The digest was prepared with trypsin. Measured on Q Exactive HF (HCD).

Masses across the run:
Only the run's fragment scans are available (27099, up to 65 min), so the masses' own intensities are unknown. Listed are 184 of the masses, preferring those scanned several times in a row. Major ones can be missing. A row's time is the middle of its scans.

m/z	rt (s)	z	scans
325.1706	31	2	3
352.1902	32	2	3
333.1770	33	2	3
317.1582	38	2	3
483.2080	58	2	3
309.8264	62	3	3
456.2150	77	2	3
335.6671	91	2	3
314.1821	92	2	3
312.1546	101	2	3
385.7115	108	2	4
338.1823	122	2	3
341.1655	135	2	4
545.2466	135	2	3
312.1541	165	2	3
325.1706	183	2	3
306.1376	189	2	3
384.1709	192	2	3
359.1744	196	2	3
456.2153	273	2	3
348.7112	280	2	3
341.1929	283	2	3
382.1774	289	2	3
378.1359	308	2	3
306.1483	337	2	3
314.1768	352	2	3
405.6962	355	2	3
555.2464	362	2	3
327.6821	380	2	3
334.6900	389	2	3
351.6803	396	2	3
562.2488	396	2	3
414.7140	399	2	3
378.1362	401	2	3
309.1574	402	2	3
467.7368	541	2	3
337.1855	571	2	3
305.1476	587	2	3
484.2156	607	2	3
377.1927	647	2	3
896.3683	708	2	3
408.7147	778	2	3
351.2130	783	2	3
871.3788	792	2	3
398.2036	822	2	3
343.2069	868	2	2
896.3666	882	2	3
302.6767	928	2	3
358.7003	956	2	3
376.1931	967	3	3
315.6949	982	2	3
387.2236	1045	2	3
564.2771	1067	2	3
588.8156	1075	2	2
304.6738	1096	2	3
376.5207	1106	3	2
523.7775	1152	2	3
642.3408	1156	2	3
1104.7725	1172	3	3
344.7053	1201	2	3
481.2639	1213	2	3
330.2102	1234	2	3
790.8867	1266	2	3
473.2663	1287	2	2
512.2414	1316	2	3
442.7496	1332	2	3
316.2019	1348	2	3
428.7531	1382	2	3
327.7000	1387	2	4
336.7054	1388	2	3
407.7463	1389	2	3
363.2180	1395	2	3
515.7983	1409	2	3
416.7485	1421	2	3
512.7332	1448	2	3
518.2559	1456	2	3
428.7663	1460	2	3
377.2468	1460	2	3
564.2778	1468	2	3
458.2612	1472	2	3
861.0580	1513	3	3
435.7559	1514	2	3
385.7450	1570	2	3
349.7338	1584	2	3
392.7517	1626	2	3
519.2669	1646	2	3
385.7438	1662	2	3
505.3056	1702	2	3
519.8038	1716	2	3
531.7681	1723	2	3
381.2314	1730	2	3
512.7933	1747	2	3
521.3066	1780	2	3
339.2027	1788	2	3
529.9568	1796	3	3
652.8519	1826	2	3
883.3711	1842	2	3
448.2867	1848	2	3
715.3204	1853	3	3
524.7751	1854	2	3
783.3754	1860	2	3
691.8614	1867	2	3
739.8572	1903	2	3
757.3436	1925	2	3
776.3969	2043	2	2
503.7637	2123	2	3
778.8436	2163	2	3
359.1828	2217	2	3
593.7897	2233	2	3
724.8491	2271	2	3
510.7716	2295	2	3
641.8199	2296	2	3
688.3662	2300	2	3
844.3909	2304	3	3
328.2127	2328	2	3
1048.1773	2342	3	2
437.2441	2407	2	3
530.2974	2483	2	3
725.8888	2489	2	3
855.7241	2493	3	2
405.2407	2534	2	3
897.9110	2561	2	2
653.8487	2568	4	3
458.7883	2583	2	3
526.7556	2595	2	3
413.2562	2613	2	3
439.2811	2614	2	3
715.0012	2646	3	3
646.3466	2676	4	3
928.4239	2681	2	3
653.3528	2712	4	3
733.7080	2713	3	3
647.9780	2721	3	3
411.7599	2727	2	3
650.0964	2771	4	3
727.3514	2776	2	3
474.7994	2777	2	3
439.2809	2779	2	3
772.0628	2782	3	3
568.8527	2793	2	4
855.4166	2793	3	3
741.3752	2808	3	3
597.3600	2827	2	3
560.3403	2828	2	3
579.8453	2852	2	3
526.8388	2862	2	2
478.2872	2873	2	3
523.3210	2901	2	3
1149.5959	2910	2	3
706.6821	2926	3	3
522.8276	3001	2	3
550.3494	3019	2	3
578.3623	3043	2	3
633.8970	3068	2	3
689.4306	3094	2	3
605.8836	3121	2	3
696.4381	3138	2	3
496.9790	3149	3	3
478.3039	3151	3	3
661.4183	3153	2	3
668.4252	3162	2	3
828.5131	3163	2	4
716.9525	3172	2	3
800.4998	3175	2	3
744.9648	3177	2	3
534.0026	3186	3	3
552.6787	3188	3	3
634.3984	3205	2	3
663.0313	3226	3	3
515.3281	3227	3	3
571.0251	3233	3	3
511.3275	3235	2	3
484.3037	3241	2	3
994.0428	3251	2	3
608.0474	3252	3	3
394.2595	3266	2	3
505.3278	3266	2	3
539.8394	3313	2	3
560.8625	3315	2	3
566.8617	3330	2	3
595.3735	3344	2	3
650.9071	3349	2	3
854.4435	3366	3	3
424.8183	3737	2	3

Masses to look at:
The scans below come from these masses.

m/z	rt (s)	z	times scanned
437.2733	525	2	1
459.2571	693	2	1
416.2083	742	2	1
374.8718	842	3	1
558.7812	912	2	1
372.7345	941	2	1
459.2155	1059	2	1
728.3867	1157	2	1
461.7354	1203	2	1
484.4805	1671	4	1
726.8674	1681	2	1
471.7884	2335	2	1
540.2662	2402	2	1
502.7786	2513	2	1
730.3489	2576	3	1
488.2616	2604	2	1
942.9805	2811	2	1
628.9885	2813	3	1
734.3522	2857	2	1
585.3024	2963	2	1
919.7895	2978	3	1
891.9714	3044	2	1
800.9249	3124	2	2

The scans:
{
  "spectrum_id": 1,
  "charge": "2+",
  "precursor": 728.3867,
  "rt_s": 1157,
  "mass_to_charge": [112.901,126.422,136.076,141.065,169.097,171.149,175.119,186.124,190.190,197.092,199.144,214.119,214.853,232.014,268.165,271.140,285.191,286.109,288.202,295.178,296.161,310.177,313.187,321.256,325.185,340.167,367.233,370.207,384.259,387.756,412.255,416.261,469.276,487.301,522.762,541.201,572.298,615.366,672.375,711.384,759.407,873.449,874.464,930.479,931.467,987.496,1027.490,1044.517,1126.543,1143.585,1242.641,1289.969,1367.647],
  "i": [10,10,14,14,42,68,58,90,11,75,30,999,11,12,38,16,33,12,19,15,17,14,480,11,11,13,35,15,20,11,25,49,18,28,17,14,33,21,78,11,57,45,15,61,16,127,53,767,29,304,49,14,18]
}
Interpreted peaks: 175.119: y1 | 288.202: y2 | 416.261: y4 | 487.301: y5 | 672.375: y7 | 759.407: y8 | 873.449: y9 | 930.479: y10 | 987.496: y11 | 1044.517: y12 | 522.762: y12++ | 1143.585: y13 | 572.298: y13++ | 214.119: b2 | 313.187: b3 | 412.255: b4 | 469.276: b5 | 1027.490: y12-NH3 | 197.092: b2-NH3 | 295.178: b3-H2O | 296.161: b3-NH3 | 186.124: a2 | 285.191: a3 | 384.259: a4 | 171.149: int VV-CO | 199.144: int VV | 271.140: int VGGG | 370.207: int NVVG
Top hit: VNVVGGGNSGQAGAIR (almost certain)

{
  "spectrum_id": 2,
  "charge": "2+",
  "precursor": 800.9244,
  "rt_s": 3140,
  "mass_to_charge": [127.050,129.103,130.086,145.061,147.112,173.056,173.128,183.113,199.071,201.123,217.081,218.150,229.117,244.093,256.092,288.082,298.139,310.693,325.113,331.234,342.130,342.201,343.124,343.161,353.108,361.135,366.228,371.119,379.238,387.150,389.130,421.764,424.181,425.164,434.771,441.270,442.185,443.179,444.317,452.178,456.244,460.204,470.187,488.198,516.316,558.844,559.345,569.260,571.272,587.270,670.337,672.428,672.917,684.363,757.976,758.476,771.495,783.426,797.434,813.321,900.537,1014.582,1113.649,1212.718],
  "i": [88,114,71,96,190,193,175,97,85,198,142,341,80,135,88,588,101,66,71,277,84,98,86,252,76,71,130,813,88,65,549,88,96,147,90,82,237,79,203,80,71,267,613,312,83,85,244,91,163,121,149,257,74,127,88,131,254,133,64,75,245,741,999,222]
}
Interpreted peaks: 147.112: y1 | 218.150: y2 | 331.234: y3 | 444.317: y4 | 559.345: y5 | 672.428: y6 | 771.495: y7 | 900.537: y8 | 1014.582: y9 | 1113.649: y10 | 1212.718: y11 | 173.056: b2 | 288.082: b3 | 389.130: b4 | 488.198: b5 | 587.270: b6 | 129.103: y1-H2O | 130.086: y1-NH3 | 201.123: y2-NH3 | 371.119: b4-H2O | 470.187: b5-H2O | 569.260: b6-H2O | 813.321: b8-NH3 | 145.061: a2 | 361.135: a4 | 460.204: a5 | 199.071: int DT-H2O | 217.081: int DT | 229.117: int EV | 244.093: int NE | 342.201: int EVL | 343.161: int VNE | 441.270: int VLDI | 456.244: int NEVL
Top hit: N(+0.98)GDTVVNEVLDIIAK (almost certain)

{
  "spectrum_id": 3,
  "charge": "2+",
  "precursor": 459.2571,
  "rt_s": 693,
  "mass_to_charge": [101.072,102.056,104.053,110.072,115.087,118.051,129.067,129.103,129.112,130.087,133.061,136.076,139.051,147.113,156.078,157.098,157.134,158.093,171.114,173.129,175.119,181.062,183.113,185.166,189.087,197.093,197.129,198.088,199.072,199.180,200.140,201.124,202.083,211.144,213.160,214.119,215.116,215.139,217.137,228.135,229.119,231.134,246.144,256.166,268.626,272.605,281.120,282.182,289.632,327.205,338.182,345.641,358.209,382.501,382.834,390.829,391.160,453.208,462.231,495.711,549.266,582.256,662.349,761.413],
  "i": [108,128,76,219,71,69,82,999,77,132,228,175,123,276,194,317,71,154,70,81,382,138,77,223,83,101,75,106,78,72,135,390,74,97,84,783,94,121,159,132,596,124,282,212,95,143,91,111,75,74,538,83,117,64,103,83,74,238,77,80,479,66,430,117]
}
Interpreted peaks: 147.113: y1 | 462.231: y4 | 549.266: y5 | 662.349: y6 | 761.413: y7 | 157.098: b2 | 256.166: b3 | 130.087: y1-NH3 | 129.103: a2
Top hit: GVVLSNNSK (almost certain)

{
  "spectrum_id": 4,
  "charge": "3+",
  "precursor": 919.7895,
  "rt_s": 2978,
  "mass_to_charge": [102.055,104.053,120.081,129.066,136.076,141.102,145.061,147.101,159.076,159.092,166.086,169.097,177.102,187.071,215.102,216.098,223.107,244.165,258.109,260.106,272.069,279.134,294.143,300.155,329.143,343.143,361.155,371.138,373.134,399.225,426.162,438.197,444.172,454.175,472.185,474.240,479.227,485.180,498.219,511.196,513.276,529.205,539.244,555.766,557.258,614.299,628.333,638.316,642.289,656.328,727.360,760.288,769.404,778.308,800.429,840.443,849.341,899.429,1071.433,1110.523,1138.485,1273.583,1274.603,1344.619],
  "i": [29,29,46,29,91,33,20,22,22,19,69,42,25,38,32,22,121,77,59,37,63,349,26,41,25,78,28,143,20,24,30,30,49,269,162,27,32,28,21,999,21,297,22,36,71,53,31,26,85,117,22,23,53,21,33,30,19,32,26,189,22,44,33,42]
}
Interpreted peaks: 479.227: y4 | 642.289: y5 | 899.429: y8 | 1110.523: y10 | 555.766: y10++ | 1273.583: y11 | 1344.619: y12 | 260.106: b2 | 361.155: b3 | 474.240: b4 | 800.429: b7 | 343.143: b3-H2O | 102.055: imm E | 136.076: imm Y
Top hit: VC(+57.02)TIVNIGSVAGEIAYPNGSIYC(+57.02)ATK (highly likely)

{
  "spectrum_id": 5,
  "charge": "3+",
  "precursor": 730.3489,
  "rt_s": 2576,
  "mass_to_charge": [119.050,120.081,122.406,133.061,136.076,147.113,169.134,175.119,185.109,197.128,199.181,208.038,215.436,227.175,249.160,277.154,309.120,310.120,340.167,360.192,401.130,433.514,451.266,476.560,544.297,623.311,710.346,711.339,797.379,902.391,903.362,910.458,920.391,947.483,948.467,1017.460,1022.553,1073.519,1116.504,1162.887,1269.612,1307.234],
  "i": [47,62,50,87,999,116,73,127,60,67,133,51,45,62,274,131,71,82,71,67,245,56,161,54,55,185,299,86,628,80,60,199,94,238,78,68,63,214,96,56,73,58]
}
Interpreted peaks: 175.119: y1 | 451.266: y3 | 623.311: y5 | 710.346: y6 | 797.379: y7 | 910.458: y8 | 1073.519: y9 | 277.154: b2 | 920.391: b8 | 1017.460: b9 | 1116.504: b10 | 902.391: b8-H2O | 903.362: b8-NH3 | 249.160: a2 | 169.134: int PV-CO | 197.128: int PV | 360.192: int PVY | 136.076: imm Y
Top hit: LYNPDSETPVYISSGDYIR (almost certain)

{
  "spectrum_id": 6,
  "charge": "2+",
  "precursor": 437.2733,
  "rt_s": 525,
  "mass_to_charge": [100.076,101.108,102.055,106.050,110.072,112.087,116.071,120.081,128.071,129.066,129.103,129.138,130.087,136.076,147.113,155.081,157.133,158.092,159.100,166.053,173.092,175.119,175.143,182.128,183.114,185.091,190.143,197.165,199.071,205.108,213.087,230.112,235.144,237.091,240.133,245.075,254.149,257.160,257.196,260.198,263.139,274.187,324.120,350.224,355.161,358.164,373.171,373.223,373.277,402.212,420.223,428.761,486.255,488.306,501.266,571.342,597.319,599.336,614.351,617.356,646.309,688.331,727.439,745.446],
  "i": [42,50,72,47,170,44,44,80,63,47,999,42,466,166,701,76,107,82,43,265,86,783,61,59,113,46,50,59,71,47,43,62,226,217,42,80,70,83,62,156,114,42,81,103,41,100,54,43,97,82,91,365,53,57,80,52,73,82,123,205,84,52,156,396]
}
Interpreted peaks: 147.113: y1 | 260.198: y2 | 373.277: y3 | 488.306: y4 | 617.356: y5 | 745.446: y6 | 373.223: y6++ | 257.196: b2 | 501.266: b4 | 614.351: b5 | 727.439: b6 | 129.103: y1-H2O | 130.087: y1-NH3 | 599.336: y5-H2O | 597.319: b5-NH3 | 101.108: a1 | 428.761: precursor-NH3++ | 355.161: int KED-H2O | 373.171: int KED | 486.255: int KEDL | 102.055: imm E
Top hit: KKEDLLK (almost certain)

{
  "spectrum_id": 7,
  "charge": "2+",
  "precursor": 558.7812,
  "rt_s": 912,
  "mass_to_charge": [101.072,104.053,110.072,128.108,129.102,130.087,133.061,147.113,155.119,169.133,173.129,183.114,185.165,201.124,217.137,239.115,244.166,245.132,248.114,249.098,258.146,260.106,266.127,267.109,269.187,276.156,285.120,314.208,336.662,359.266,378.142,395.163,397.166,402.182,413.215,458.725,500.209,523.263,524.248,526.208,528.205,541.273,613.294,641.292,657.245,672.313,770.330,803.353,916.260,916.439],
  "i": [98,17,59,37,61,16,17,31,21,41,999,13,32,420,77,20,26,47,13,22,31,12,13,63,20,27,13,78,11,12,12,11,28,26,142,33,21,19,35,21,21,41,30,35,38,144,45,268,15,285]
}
Interpreted peaks: 147.113: y1 | 276.156: y2 | 413.215: y3 | 541.273: y4 | 672.313: y5 | 336.662: y5++ | 803.353: y6 | 402.182: y6++ | 916.439: y7 | 458.725: y7++ | 201.124: b2 | 314.208: b3 | 129.102: y1-H2O | 130.087: y1-NH3 | 258.146: y2-H2O | 523.263: y4-H2O | 524.248: y4-NH3 | 183.114: b2-H2O | 173.129: a2 | 217.137: int IM-CO | 239.115: int HE-CO | 245.132: int IM | 249.098: int HE-H2O | 260.106: int MQ | 266.127: int QH | 267.109: int HE | 397.166: int MQH | 526.208: int MQHE | 528.205: int MMQH | 101.072: imm Q | 104.053: imm M | 110.072: imm H
Top hit: TVIMMQHEK (almost certain)

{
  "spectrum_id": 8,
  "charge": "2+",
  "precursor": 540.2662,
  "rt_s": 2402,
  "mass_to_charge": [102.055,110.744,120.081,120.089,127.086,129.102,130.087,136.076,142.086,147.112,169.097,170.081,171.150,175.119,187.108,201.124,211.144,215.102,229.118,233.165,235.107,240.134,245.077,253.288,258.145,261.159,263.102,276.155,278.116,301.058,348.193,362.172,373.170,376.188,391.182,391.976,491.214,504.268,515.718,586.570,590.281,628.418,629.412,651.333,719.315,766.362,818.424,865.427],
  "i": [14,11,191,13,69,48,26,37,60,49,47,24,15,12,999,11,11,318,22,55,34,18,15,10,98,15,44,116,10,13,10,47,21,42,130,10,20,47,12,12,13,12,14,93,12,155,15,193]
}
Interpreted peaks: 147.112: y1 | 276.155: y2 | 391.182: y3 | 504.268: y4 | 651.333: y5 | 766.362: y6 | 865.427: y7 | 215.102: b2 | 129.102: y1-H2O | 130.087: y1-NH3 | 258.145: y2-H2O | 373.170: y3-H2O | 187.108: a2 | 201.124: int ID-CO | 229.118: int ID | 233.165: int FI-CO | 235.107: int DF-CO | 245.077: int DE | 261.159: int FI | 263.102: int DF | 362.172: int VDF | 376.188: int DFI | 491.214: int DFID | 102.055: imm E | 120.081: imm F
Top hit: DVVDFIDEK (almost certain)

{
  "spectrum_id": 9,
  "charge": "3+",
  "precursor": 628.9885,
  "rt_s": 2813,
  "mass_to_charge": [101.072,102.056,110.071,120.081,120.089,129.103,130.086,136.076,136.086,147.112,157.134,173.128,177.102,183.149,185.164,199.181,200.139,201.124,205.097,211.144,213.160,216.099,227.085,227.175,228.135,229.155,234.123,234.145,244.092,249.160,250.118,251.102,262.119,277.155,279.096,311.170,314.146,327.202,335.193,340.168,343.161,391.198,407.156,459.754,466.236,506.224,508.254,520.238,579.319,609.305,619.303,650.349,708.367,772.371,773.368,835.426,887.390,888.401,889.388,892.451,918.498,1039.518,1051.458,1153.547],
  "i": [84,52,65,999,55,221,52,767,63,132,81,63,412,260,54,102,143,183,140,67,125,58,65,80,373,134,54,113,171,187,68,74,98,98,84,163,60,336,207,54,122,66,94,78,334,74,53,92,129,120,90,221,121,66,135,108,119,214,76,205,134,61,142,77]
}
Interpreted peaks: 147.112: y1 | 234.145: y2 | 335.193: y3 | 466.236: y4 | 579.319: y5 | 650.349: y6 | 835.426: y8 | 892.451: y9 | 1039.518: y10 | 1153.547: y11 | 277.155: b2 | 391.198: b3 | 520.238: b4 | 619.303: b5 | 129.103: y1-H2O | 130.086: y1-NH3 | 249.160: a2 | 177.102: int FG-CO | 185.164: int VI-CO | 200.139: int IN-CO | 205.097: int FG | 213.160: int VI | 216.099: int NE-CO | 228.135: int IN | 234.123: int NF-CO | 244.092: int NE | 262.119: int NF | 314.146: int GGQA | 327.202: int VIN | 343.161: int NEV | 407.156: int YNE | 506.224: int YNEV | 101.072: imm Q | 102.056: imm E | 120.081: imm F | 136.076: imm Y
Top hit: IYNEVINFGGQAIMTSK (almost certain)

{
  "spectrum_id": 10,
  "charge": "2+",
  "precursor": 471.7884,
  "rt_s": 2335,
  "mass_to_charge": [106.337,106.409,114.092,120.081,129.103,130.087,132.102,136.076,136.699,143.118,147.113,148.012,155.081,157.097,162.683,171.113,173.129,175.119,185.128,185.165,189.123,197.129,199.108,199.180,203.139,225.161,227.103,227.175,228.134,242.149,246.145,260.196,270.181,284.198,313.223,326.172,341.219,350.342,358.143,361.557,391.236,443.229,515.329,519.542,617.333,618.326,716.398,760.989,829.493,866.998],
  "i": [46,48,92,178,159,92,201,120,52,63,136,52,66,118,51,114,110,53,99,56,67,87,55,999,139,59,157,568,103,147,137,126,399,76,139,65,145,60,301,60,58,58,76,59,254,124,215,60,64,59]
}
Interpreted peaks: 147.113: y1 | 260.196: y2 | 391.236: y3 | 617.333: y5 | 716.398: y6 | 227.175: b2 | 129.103: y1-H2O | 130.087: y1-NH3 | 199.180: a2 | 326.172: int VPE | 358.143: int PEM
Top hit: ILVPEMIK (almost certain)

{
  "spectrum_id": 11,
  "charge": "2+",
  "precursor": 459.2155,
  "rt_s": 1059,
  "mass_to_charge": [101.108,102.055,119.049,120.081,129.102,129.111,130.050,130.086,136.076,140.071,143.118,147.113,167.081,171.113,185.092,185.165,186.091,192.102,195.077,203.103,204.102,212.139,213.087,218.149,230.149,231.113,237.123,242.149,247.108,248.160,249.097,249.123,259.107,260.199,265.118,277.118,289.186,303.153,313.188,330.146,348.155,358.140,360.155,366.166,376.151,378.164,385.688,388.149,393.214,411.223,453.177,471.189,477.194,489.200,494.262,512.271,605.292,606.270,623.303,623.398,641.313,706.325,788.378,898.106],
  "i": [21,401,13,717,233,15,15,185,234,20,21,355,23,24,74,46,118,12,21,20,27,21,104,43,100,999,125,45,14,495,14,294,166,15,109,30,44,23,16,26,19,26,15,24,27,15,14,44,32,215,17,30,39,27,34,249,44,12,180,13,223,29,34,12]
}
Interpreted peaks: 147.113: y1 | 248.160: y2 | 411.223: y3 | 512.271: y4 | 641.313: y5 | 788.378: y6 | 277.118: b2 | 129.102: y1-H2O | 130.086: y1-NH3 | 230.149: y2-H2O | 393.214: y3-H2O | 494.262: y4-H2O | 623.303: y5-H2O | 385.688: y6-H2O++ | 259.107: b2-H2O | 388.149: b3-H2O | 489.200: b4-H2O | 102.055: a1 | 249.123: a2 | 378.164: a3 | 237.123: int TY-CO | 247.108: int TY-H2O | 265.118: int TY | 348.155: int TYT-H2O | 366.166: int TYT | 101.108: imm K | 120.081: imm F | 136.076: imm Y
Top hit: EFETYTK (almost certain)

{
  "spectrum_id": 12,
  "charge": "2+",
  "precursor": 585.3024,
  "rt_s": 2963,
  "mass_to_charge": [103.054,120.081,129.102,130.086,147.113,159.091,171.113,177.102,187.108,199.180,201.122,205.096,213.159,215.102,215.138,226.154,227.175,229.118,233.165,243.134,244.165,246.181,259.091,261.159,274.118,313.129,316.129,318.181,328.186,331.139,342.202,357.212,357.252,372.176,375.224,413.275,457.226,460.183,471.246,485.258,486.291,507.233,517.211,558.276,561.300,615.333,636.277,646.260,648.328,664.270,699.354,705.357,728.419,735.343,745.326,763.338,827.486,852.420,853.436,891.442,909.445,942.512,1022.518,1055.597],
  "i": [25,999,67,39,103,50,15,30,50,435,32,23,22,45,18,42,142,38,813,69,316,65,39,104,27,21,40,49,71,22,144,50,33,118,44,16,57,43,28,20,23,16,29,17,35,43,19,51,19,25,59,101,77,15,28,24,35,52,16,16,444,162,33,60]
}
Interpreted peaks: 147.113: y1 | 246.181: y2 | 375.224: y3 | 561.300: y4 | 648.328: y5 | 705.357: y6 | 852.420: y7 | 909.445: y8 | 1022.518: y9 | 261.159: b2 | 318.181: b3 | 129.102: y1-H2O | 130.086: y1-NH3 | 357.212: y3-H2O | 891.442: y8-H2O | 233.165: a2 | 171.113: int IG | 177.102: int GF-CO | 201.122: int EV-CO | 205.096: int GF | 229.118: int EV | 274.118: int SW | 313.129: int GSW-H2O | 316.129: int WE | 331.139: int GSW | 460.183: int GSWE | 120.081: imm F | 159.091: imm W
Top hit: FIGFGSWEVK (almost certain)
Apparently also in the isolation window: ILDVLEEIPK (2+, m/z 584.84): 227.175: b2 | 244.165: y2 | 342.202: b3 | 486.291: y4 | 615.333: y5 | 728.419: y6 | 827.486: y7 | 942.512: y8 | 1055.597: y9

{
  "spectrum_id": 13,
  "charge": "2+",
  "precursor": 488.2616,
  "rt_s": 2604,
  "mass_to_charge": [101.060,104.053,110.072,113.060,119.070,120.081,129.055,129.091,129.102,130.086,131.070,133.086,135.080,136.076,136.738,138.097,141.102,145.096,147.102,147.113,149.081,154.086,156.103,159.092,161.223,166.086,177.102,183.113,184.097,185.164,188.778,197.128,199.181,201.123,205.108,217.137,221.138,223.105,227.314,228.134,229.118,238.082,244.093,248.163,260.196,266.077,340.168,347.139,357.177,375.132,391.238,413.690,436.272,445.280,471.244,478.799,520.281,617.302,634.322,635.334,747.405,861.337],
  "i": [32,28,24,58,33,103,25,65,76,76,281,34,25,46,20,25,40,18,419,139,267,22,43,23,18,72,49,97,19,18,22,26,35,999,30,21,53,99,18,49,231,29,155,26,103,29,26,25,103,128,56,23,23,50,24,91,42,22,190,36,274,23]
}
Interpreted peaks: 147.113: y1 | 260.196: y2 | 391.238: y3 | 520.281: y4 | 634.322: y5 | 747.405: y6 | 229.118: b2 | 129.102: y1-H2O | 130.086: y1-NH3 | 201.123: a2 | 228.134: int IN | 244.093: int NE | 357.177: int INE | 375.132: int NEM | 104.053: imm M
Top hit: DLINEMIK (almost certain)

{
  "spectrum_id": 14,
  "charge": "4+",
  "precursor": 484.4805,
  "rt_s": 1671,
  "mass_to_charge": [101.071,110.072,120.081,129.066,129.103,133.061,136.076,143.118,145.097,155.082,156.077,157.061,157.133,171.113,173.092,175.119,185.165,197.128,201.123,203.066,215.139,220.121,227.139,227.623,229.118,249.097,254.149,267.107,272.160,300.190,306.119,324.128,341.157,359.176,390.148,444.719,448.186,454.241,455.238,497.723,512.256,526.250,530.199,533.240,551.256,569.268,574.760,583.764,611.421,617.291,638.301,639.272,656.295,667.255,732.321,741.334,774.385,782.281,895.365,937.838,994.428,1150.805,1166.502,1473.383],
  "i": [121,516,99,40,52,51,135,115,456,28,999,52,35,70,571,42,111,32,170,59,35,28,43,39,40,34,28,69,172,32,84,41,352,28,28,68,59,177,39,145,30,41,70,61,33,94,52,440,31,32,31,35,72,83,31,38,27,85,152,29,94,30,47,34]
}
Interpreted peaks: 156.077: y1 | 341.157: y3 | 454.241: y4 | 227.623: y4++ | 569.268: y5 | 656.295: y6 | 173.092: b2 | 272.160: b3 | 774.385: b7 | 444.719: b8++ | 526.250: b9++ | 583.764: b10++ | 741.334: b13++ | 551.256: b15+++ | 267.107: y2-NH3 | 324.128: y3-NH3 | 639.272: y6-NH3 | 155.082: b2-H2O | 254.149: b3-H2O | 574.760: b10-H2O++ | 732.321: b13-H2O++ | 145.097: a2 | 143.118: int AV-CO | 171.113: int AV | 201.123: int IS | 203.066: int SD | 229.118: int ID | 390.148: int DHH | 530.199: int HNYD | 101.071: imm Q | 110.072: imm H | 136.076: imm Y
Top hit: TAVIDHHNYDISDLGQH (almost certain)

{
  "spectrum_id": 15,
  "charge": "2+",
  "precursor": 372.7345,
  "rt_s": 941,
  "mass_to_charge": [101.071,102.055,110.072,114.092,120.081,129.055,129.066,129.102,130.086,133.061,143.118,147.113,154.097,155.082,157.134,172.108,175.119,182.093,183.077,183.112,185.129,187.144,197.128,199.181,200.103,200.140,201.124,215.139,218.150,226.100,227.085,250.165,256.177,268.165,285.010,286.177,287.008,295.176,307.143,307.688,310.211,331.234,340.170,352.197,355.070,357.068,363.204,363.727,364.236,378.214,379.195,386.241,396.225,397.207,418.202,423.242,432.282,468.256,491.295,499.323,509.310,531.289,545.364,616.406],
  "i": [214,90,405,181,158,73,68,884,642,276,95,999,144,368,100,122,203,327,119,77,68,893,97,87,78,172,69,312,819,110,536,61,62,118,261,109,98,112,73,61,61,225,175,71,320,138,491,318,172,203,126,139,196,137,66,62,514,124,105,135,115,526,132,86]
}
Interpreted peaks: 147.113: y1 | 218.150: y2 | 331.234: y3 | 432.282: y4 | 545.364: y5 | 616.406: y6 | 200.103: b2 | 129.102: y1-H2O | 130.086: y1-NH3 | 200.140: y2-H2O | 201.124: y2-NH3 | 182.093: b2-H2O | 183.077: b2-NH3 | 295.176: b3-H2O | 396.225: b4-H2O | 397.207: b4-NH3 | 509.310: b5-H2O | 101.071: a1 | 172.108: a2 | 363.727: precursor-H2O++ | 268.165: int AIT-H2O | 286.177: int AIT
Top hit: QAITIAK (almost certain)

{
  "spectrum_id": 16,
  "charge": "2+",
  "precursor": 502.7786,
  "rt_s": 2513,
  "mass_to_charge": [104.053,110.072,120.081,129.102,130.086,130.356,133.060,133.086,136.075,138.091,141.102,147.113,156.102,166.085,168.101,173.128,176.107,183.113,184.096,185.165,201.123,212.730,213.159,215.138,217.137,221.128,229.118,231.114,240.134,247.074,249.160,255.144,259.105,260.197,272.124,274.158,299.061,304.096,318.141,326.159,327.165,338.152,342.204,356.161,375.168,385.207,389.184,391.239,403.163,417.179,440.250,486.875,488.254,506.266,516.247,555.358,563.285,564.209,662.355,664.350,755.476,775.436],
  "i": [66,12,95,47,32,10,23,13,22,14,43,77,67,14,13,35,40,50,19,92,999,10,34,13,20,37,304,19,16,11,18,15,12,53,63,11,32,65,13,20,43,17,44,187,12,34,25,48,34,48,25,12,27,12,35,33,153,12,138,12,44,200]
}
Interpreted peaks: 147.113: y1 | 260.197: y2 | 391.239: y3 | 506.266: y4 | 563.285: y5 | 662.355: y6 | 775.436: y7 | 229.118: b2 | 342.204: b3 | 129.102: y1-H2O | 130.086: y1-NH3 | 488.254: y4-H2O | 201.123: a2 | 185.165: int LV-CO | 213.159: int LV | 247.074: int DM | 272.124: int VGD | 304.096: int GDM | 385.207: int LVGD | 403.163: int VGDM | 417.179: int GDMI | 104.053: imm M
Top hit: DILVGDMIK picked at isotope +1 (almost certain)

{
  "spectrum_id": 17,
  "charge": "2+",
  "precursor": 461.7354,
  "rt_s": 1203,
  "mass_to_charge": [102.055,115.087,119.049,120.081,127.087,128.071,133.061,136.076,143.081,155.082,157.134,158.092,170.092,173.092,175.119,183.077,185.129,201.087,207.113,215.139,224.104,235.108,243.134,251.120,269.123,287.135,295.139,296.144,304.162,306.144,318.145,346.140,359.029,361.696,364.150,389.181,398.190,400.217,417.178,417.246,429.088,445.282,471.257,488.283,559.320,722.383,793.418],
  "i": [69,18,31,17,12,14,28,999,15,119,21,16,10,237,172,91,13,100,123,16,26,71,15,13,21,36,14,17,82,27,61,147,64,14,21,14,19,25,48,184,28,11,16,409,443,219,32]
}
Interpreted peaks: 175.119: y1 | 304.162: y2 | 417.246: y3 | 488.283: y4 | 559.320: y5 | 722.383: y6 | 361.696: y6++ | 793.418: y7 | 201.087: b2 | 364.150: b3 | 158.092: y1-NH3 | 287.135: y2-NH3 | 400.217: y3-NH3 | 471.257: y4-NH3 | 183.077: b2-H2O | 346.140: b3-H2O | 417.178: b4-H2O | 102.055: a1 | 173.092: a2 | 115.087: int AA-CO | 143.081: int AA | 157.134: int AL-CO | 185.129: int AL | 207.113: int AY-CO | 215.139: int LE-CO | 235.108: int AY | 243.134: int LE | 306.144: int AYA | 136.076: imm Y
Top hit: EAYAALER (almost certain)

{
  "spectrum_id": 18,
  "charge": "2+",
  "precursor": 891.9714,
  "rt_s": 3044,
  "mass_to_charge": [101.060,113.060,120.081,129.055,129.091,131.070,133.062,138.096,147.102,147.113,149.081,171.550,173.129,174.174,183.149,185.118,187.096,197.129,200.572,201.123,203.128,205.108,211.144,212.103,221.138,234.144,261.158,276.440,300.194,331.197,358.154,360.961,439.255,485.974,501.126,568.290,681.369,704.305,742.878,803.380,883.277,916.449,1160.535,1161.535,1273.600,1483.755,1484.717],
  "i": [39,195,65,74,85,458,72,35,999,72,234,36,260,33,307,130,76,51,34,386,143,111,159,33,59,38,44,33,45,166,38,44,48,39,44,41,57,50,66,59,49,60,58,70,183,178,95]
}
Interpreted peaks: 147.113: y1 | 234.144: y2 | 331.197: y3 | 704.305: y6 | 803.380: y7 | 916.449: y8 | 1160.535: y10 | 1273.600: y11 | 1483.755: y13 | 201.123: b2 | 300.194: b3 | 173.129: a2 | 439.255: int PILD | 1161.535: y10 M+1
Top hit: SLVPILDEIVEEDPSK (almost certain)

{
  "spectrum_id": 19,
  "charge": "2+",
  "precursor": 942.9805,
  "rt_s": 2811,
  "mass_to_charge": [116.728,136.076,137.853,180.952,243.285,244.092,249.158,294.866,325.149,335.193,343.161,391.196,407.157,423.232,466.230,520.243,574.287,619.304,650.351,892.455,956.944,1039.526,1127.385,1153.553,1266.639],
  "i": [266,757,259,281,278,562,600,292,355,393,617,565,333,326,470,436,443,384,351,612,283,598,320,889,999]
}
The same neutral mass as scan 9, in a different charge state and at about the same time. The peaks in common include scan 9's b4, b5, y3, y4, y6, y9, y10 and y11.
Interpreted peaks: 335.193: y3 | 466.230: y4 | 650.351: y6 | 892.455: y9 | 1039.526: y10 | 1153.553: y11 | 1266.639: y12 | 391.196: b3 | 520.243: b4 | 619.304: b5 | 249.158: a2 | 244.092: int NE | 325.149: int NEV-H2O | 343.161: int NEV | 407.157: int YNE | 136.076: imm Y
Top hit: IYNEVINFGGQAIMTSK (almost certain)

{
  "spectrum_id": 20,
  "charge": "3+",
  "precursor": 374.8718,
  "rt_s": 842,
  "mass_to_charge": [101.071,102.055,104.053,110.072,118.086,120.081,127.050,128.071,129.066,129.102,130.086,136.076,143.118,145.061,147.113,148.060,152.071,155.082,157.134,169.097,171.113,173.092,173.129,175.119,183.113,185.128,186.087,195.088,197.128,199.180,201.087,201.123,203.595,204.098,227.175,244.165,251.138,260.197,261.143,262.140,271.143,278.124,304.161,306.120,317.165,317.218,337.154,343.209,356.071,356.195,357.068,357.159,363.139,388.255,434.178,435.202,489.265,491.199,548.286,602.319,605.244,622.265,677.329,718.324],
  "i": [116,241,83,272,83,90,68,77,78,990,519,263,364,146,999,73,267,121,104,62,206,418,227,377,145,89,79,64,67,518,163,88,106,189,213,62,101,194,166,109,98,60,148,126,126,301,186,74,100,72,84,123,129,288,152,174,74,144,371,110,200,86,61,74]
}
Interpreted peaks: 147.113: y1 | 260.197: y2 | 317.218: y3 | 388.255: y4 | 186.087: b2 | 622.265: b7 | 129.102: y1-H2O | 130.086: y1-NH3 | 489.265: y11-NH3++ | 306.120: b3-NH3 | 363.139: b4-NH3 | 434.178: b5-NH3 | 491.199: b6-NH3 | 605.244: b7-NH3 | 718.324: b8-NH3 | 101.071: a1 | 356.195: int AGNL | 110.072: imm H
Top hit: QGHGAGNLAGLK (almost certain)

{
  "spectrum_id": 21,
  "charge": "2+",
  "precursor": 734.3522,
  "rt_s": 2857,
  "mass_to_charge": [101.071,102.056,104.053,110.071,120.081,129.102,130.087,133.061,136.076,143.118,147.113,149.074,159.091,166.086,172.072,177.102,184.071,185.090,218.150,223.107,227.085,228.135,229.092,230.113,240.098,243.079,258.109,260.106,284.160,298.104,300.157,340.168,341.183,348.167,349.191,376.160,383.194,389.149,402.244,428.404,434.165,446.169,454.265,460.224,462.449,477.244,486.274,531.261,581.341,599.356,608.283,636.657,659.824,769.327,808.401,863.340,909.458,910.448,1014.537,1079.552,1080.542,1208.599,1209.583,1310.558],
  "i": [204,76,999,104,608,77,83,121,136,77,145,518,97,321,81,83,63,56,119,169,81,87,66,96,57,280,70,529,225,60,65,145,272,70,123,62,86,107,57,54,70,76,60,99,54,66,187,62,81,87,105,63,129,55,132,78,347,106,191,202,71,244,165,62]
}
Interpreted peaks: 147.113: y1 | 218.150: y2 | 349.191: y3 | 477.244: y4 | 608.283: y5 | 808.401: y7 | 909.458: y8 | 1079.552: y10 | 1208.599: y11 | 260.106: b2 | 389.149: b3 | 446.169: b4 | 129.102: y1-H2O | 130.087: y1-NH3 | 460.224: y4-NH3 | 659.824: y12-H2O++ | 243.079: b2-NH3 | 300.157: int EGL | 101.071: imm Q | 102.056: imm E | 104.053: imm M
Top hit: MQEGLTSLMQMAK (almost certain)

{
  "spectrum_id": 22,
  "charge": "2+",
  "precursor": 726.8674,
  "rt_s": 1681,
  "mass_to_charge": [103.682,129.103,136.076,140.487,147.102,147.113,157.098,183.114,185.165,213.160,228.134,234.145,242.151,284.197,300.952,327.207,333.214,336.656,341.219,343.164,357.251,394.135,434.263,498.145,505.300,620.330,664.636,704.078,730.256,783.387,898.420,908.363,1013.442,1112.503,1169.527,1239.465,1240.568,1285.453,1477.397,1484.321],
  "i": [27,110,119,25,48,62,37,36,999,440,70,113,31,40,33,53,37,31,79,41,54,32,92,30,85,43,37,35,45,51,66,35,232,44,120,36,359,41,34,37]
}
Interpreted peaks: 147.113: y1 | 234.145: y2 | 333.214: y3 | 434.263: y4 | 505.300: y5 | 620.330: y6 | 783.387: y7 | 898.420: y8 | 1013.442: y9 | 1112.503: y10 | 1169.527: y11 | 1240.568: y12 | 213.160: b2 | 284.197: b3 | 341.219: b4 | 129.103: y1-H2O | 185.165: a2 | 157.098: int GV | 228.134: int AGV | 242.151: int IAG | 343.164: int AGVD | 136.076: imm Y
Top hit: VIAGVDDYDATVSK (almost certain)

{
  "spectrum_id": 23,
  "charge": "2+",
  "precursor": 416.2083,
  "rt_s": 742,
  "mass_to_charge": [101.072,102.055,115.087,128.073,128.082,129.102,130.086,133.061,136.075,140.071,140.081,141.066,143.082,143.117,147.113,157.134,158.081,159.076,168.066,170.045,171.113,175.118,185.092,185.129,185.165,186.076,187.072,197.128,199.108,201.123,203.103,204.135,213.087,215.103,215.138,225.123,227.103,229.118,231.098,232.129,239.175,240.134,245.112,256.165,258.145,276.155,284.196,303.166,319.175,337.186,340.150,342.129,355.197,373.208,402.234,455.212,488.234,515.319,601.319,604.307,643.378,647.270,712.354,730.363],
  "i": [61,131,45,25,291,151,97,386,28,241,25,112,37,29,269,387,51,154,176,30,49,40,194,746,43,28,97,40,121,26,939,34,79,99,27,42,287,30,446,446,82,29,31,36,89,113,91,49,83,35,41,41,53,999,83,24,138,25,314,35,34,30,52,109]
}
Interpreted peaks: 147.113: y1 | 276.155: y2 | 373.208: y3 | 488.234: y4 | 601.319: y5 | 730.363: y6 | 231.098: b2 | 129.102: y1-H2O | 130.086: y1-NH3 | 258.145: y2-H2O | 355.197: y3-H2O | 712.354: y6-H2O | 213.087: b2-H2O | 203.103: a2 | 199.108: int PE-CO | 201.123: int LD-CO | 227.103: int PE | 229.118: int LD | 342.129: int DPE | 455.212: int ELDP | 102.055: imm E
Top hit: TELDPEK (almost certain)

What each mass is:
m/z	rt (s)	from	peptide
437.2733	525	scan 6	KKEDLLK
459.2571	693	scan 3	GVVLSNNSK
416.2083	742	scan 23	TELDPEK
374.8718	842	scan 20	QGHGAGNLAGLK
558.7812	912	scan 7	TVIMMQHEK
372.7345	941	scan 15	QAITIAK
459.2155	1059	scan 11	EFETYTK
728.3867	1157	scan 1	VNVVGGGNSGQAGAIR
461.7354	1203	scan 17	EAYAALER
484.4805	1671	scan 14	TAVIDHHNYDISDLGQH
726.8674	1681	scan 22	VIAGVDDYDATVSK
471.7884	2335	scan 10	ILVPEMIK
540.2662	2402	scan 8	DVVDFIDEK
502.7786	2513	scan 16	DILVGDMIK picked at isotope +1
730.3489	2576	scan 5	LYNPDSETPVYISSGDYIR
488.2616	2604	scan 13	DLINEMIK
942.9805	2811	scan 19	IYNEVINFGGQAIMTSK
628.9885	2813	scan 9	IYNEVINFGGQAIMTSK
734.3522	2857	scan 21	MQEGLTSLMQMAK
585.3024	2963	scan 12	FIGFGSWEVK
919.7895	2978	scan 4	VC(+57.02)TIVNIGSVAGEIAYPNGSIYC(+57.02)ATK
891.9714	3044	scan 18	SLVPILDEIVEEDPSK
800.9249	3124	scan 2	N(+0.98)GDTVVNEVLDIIAK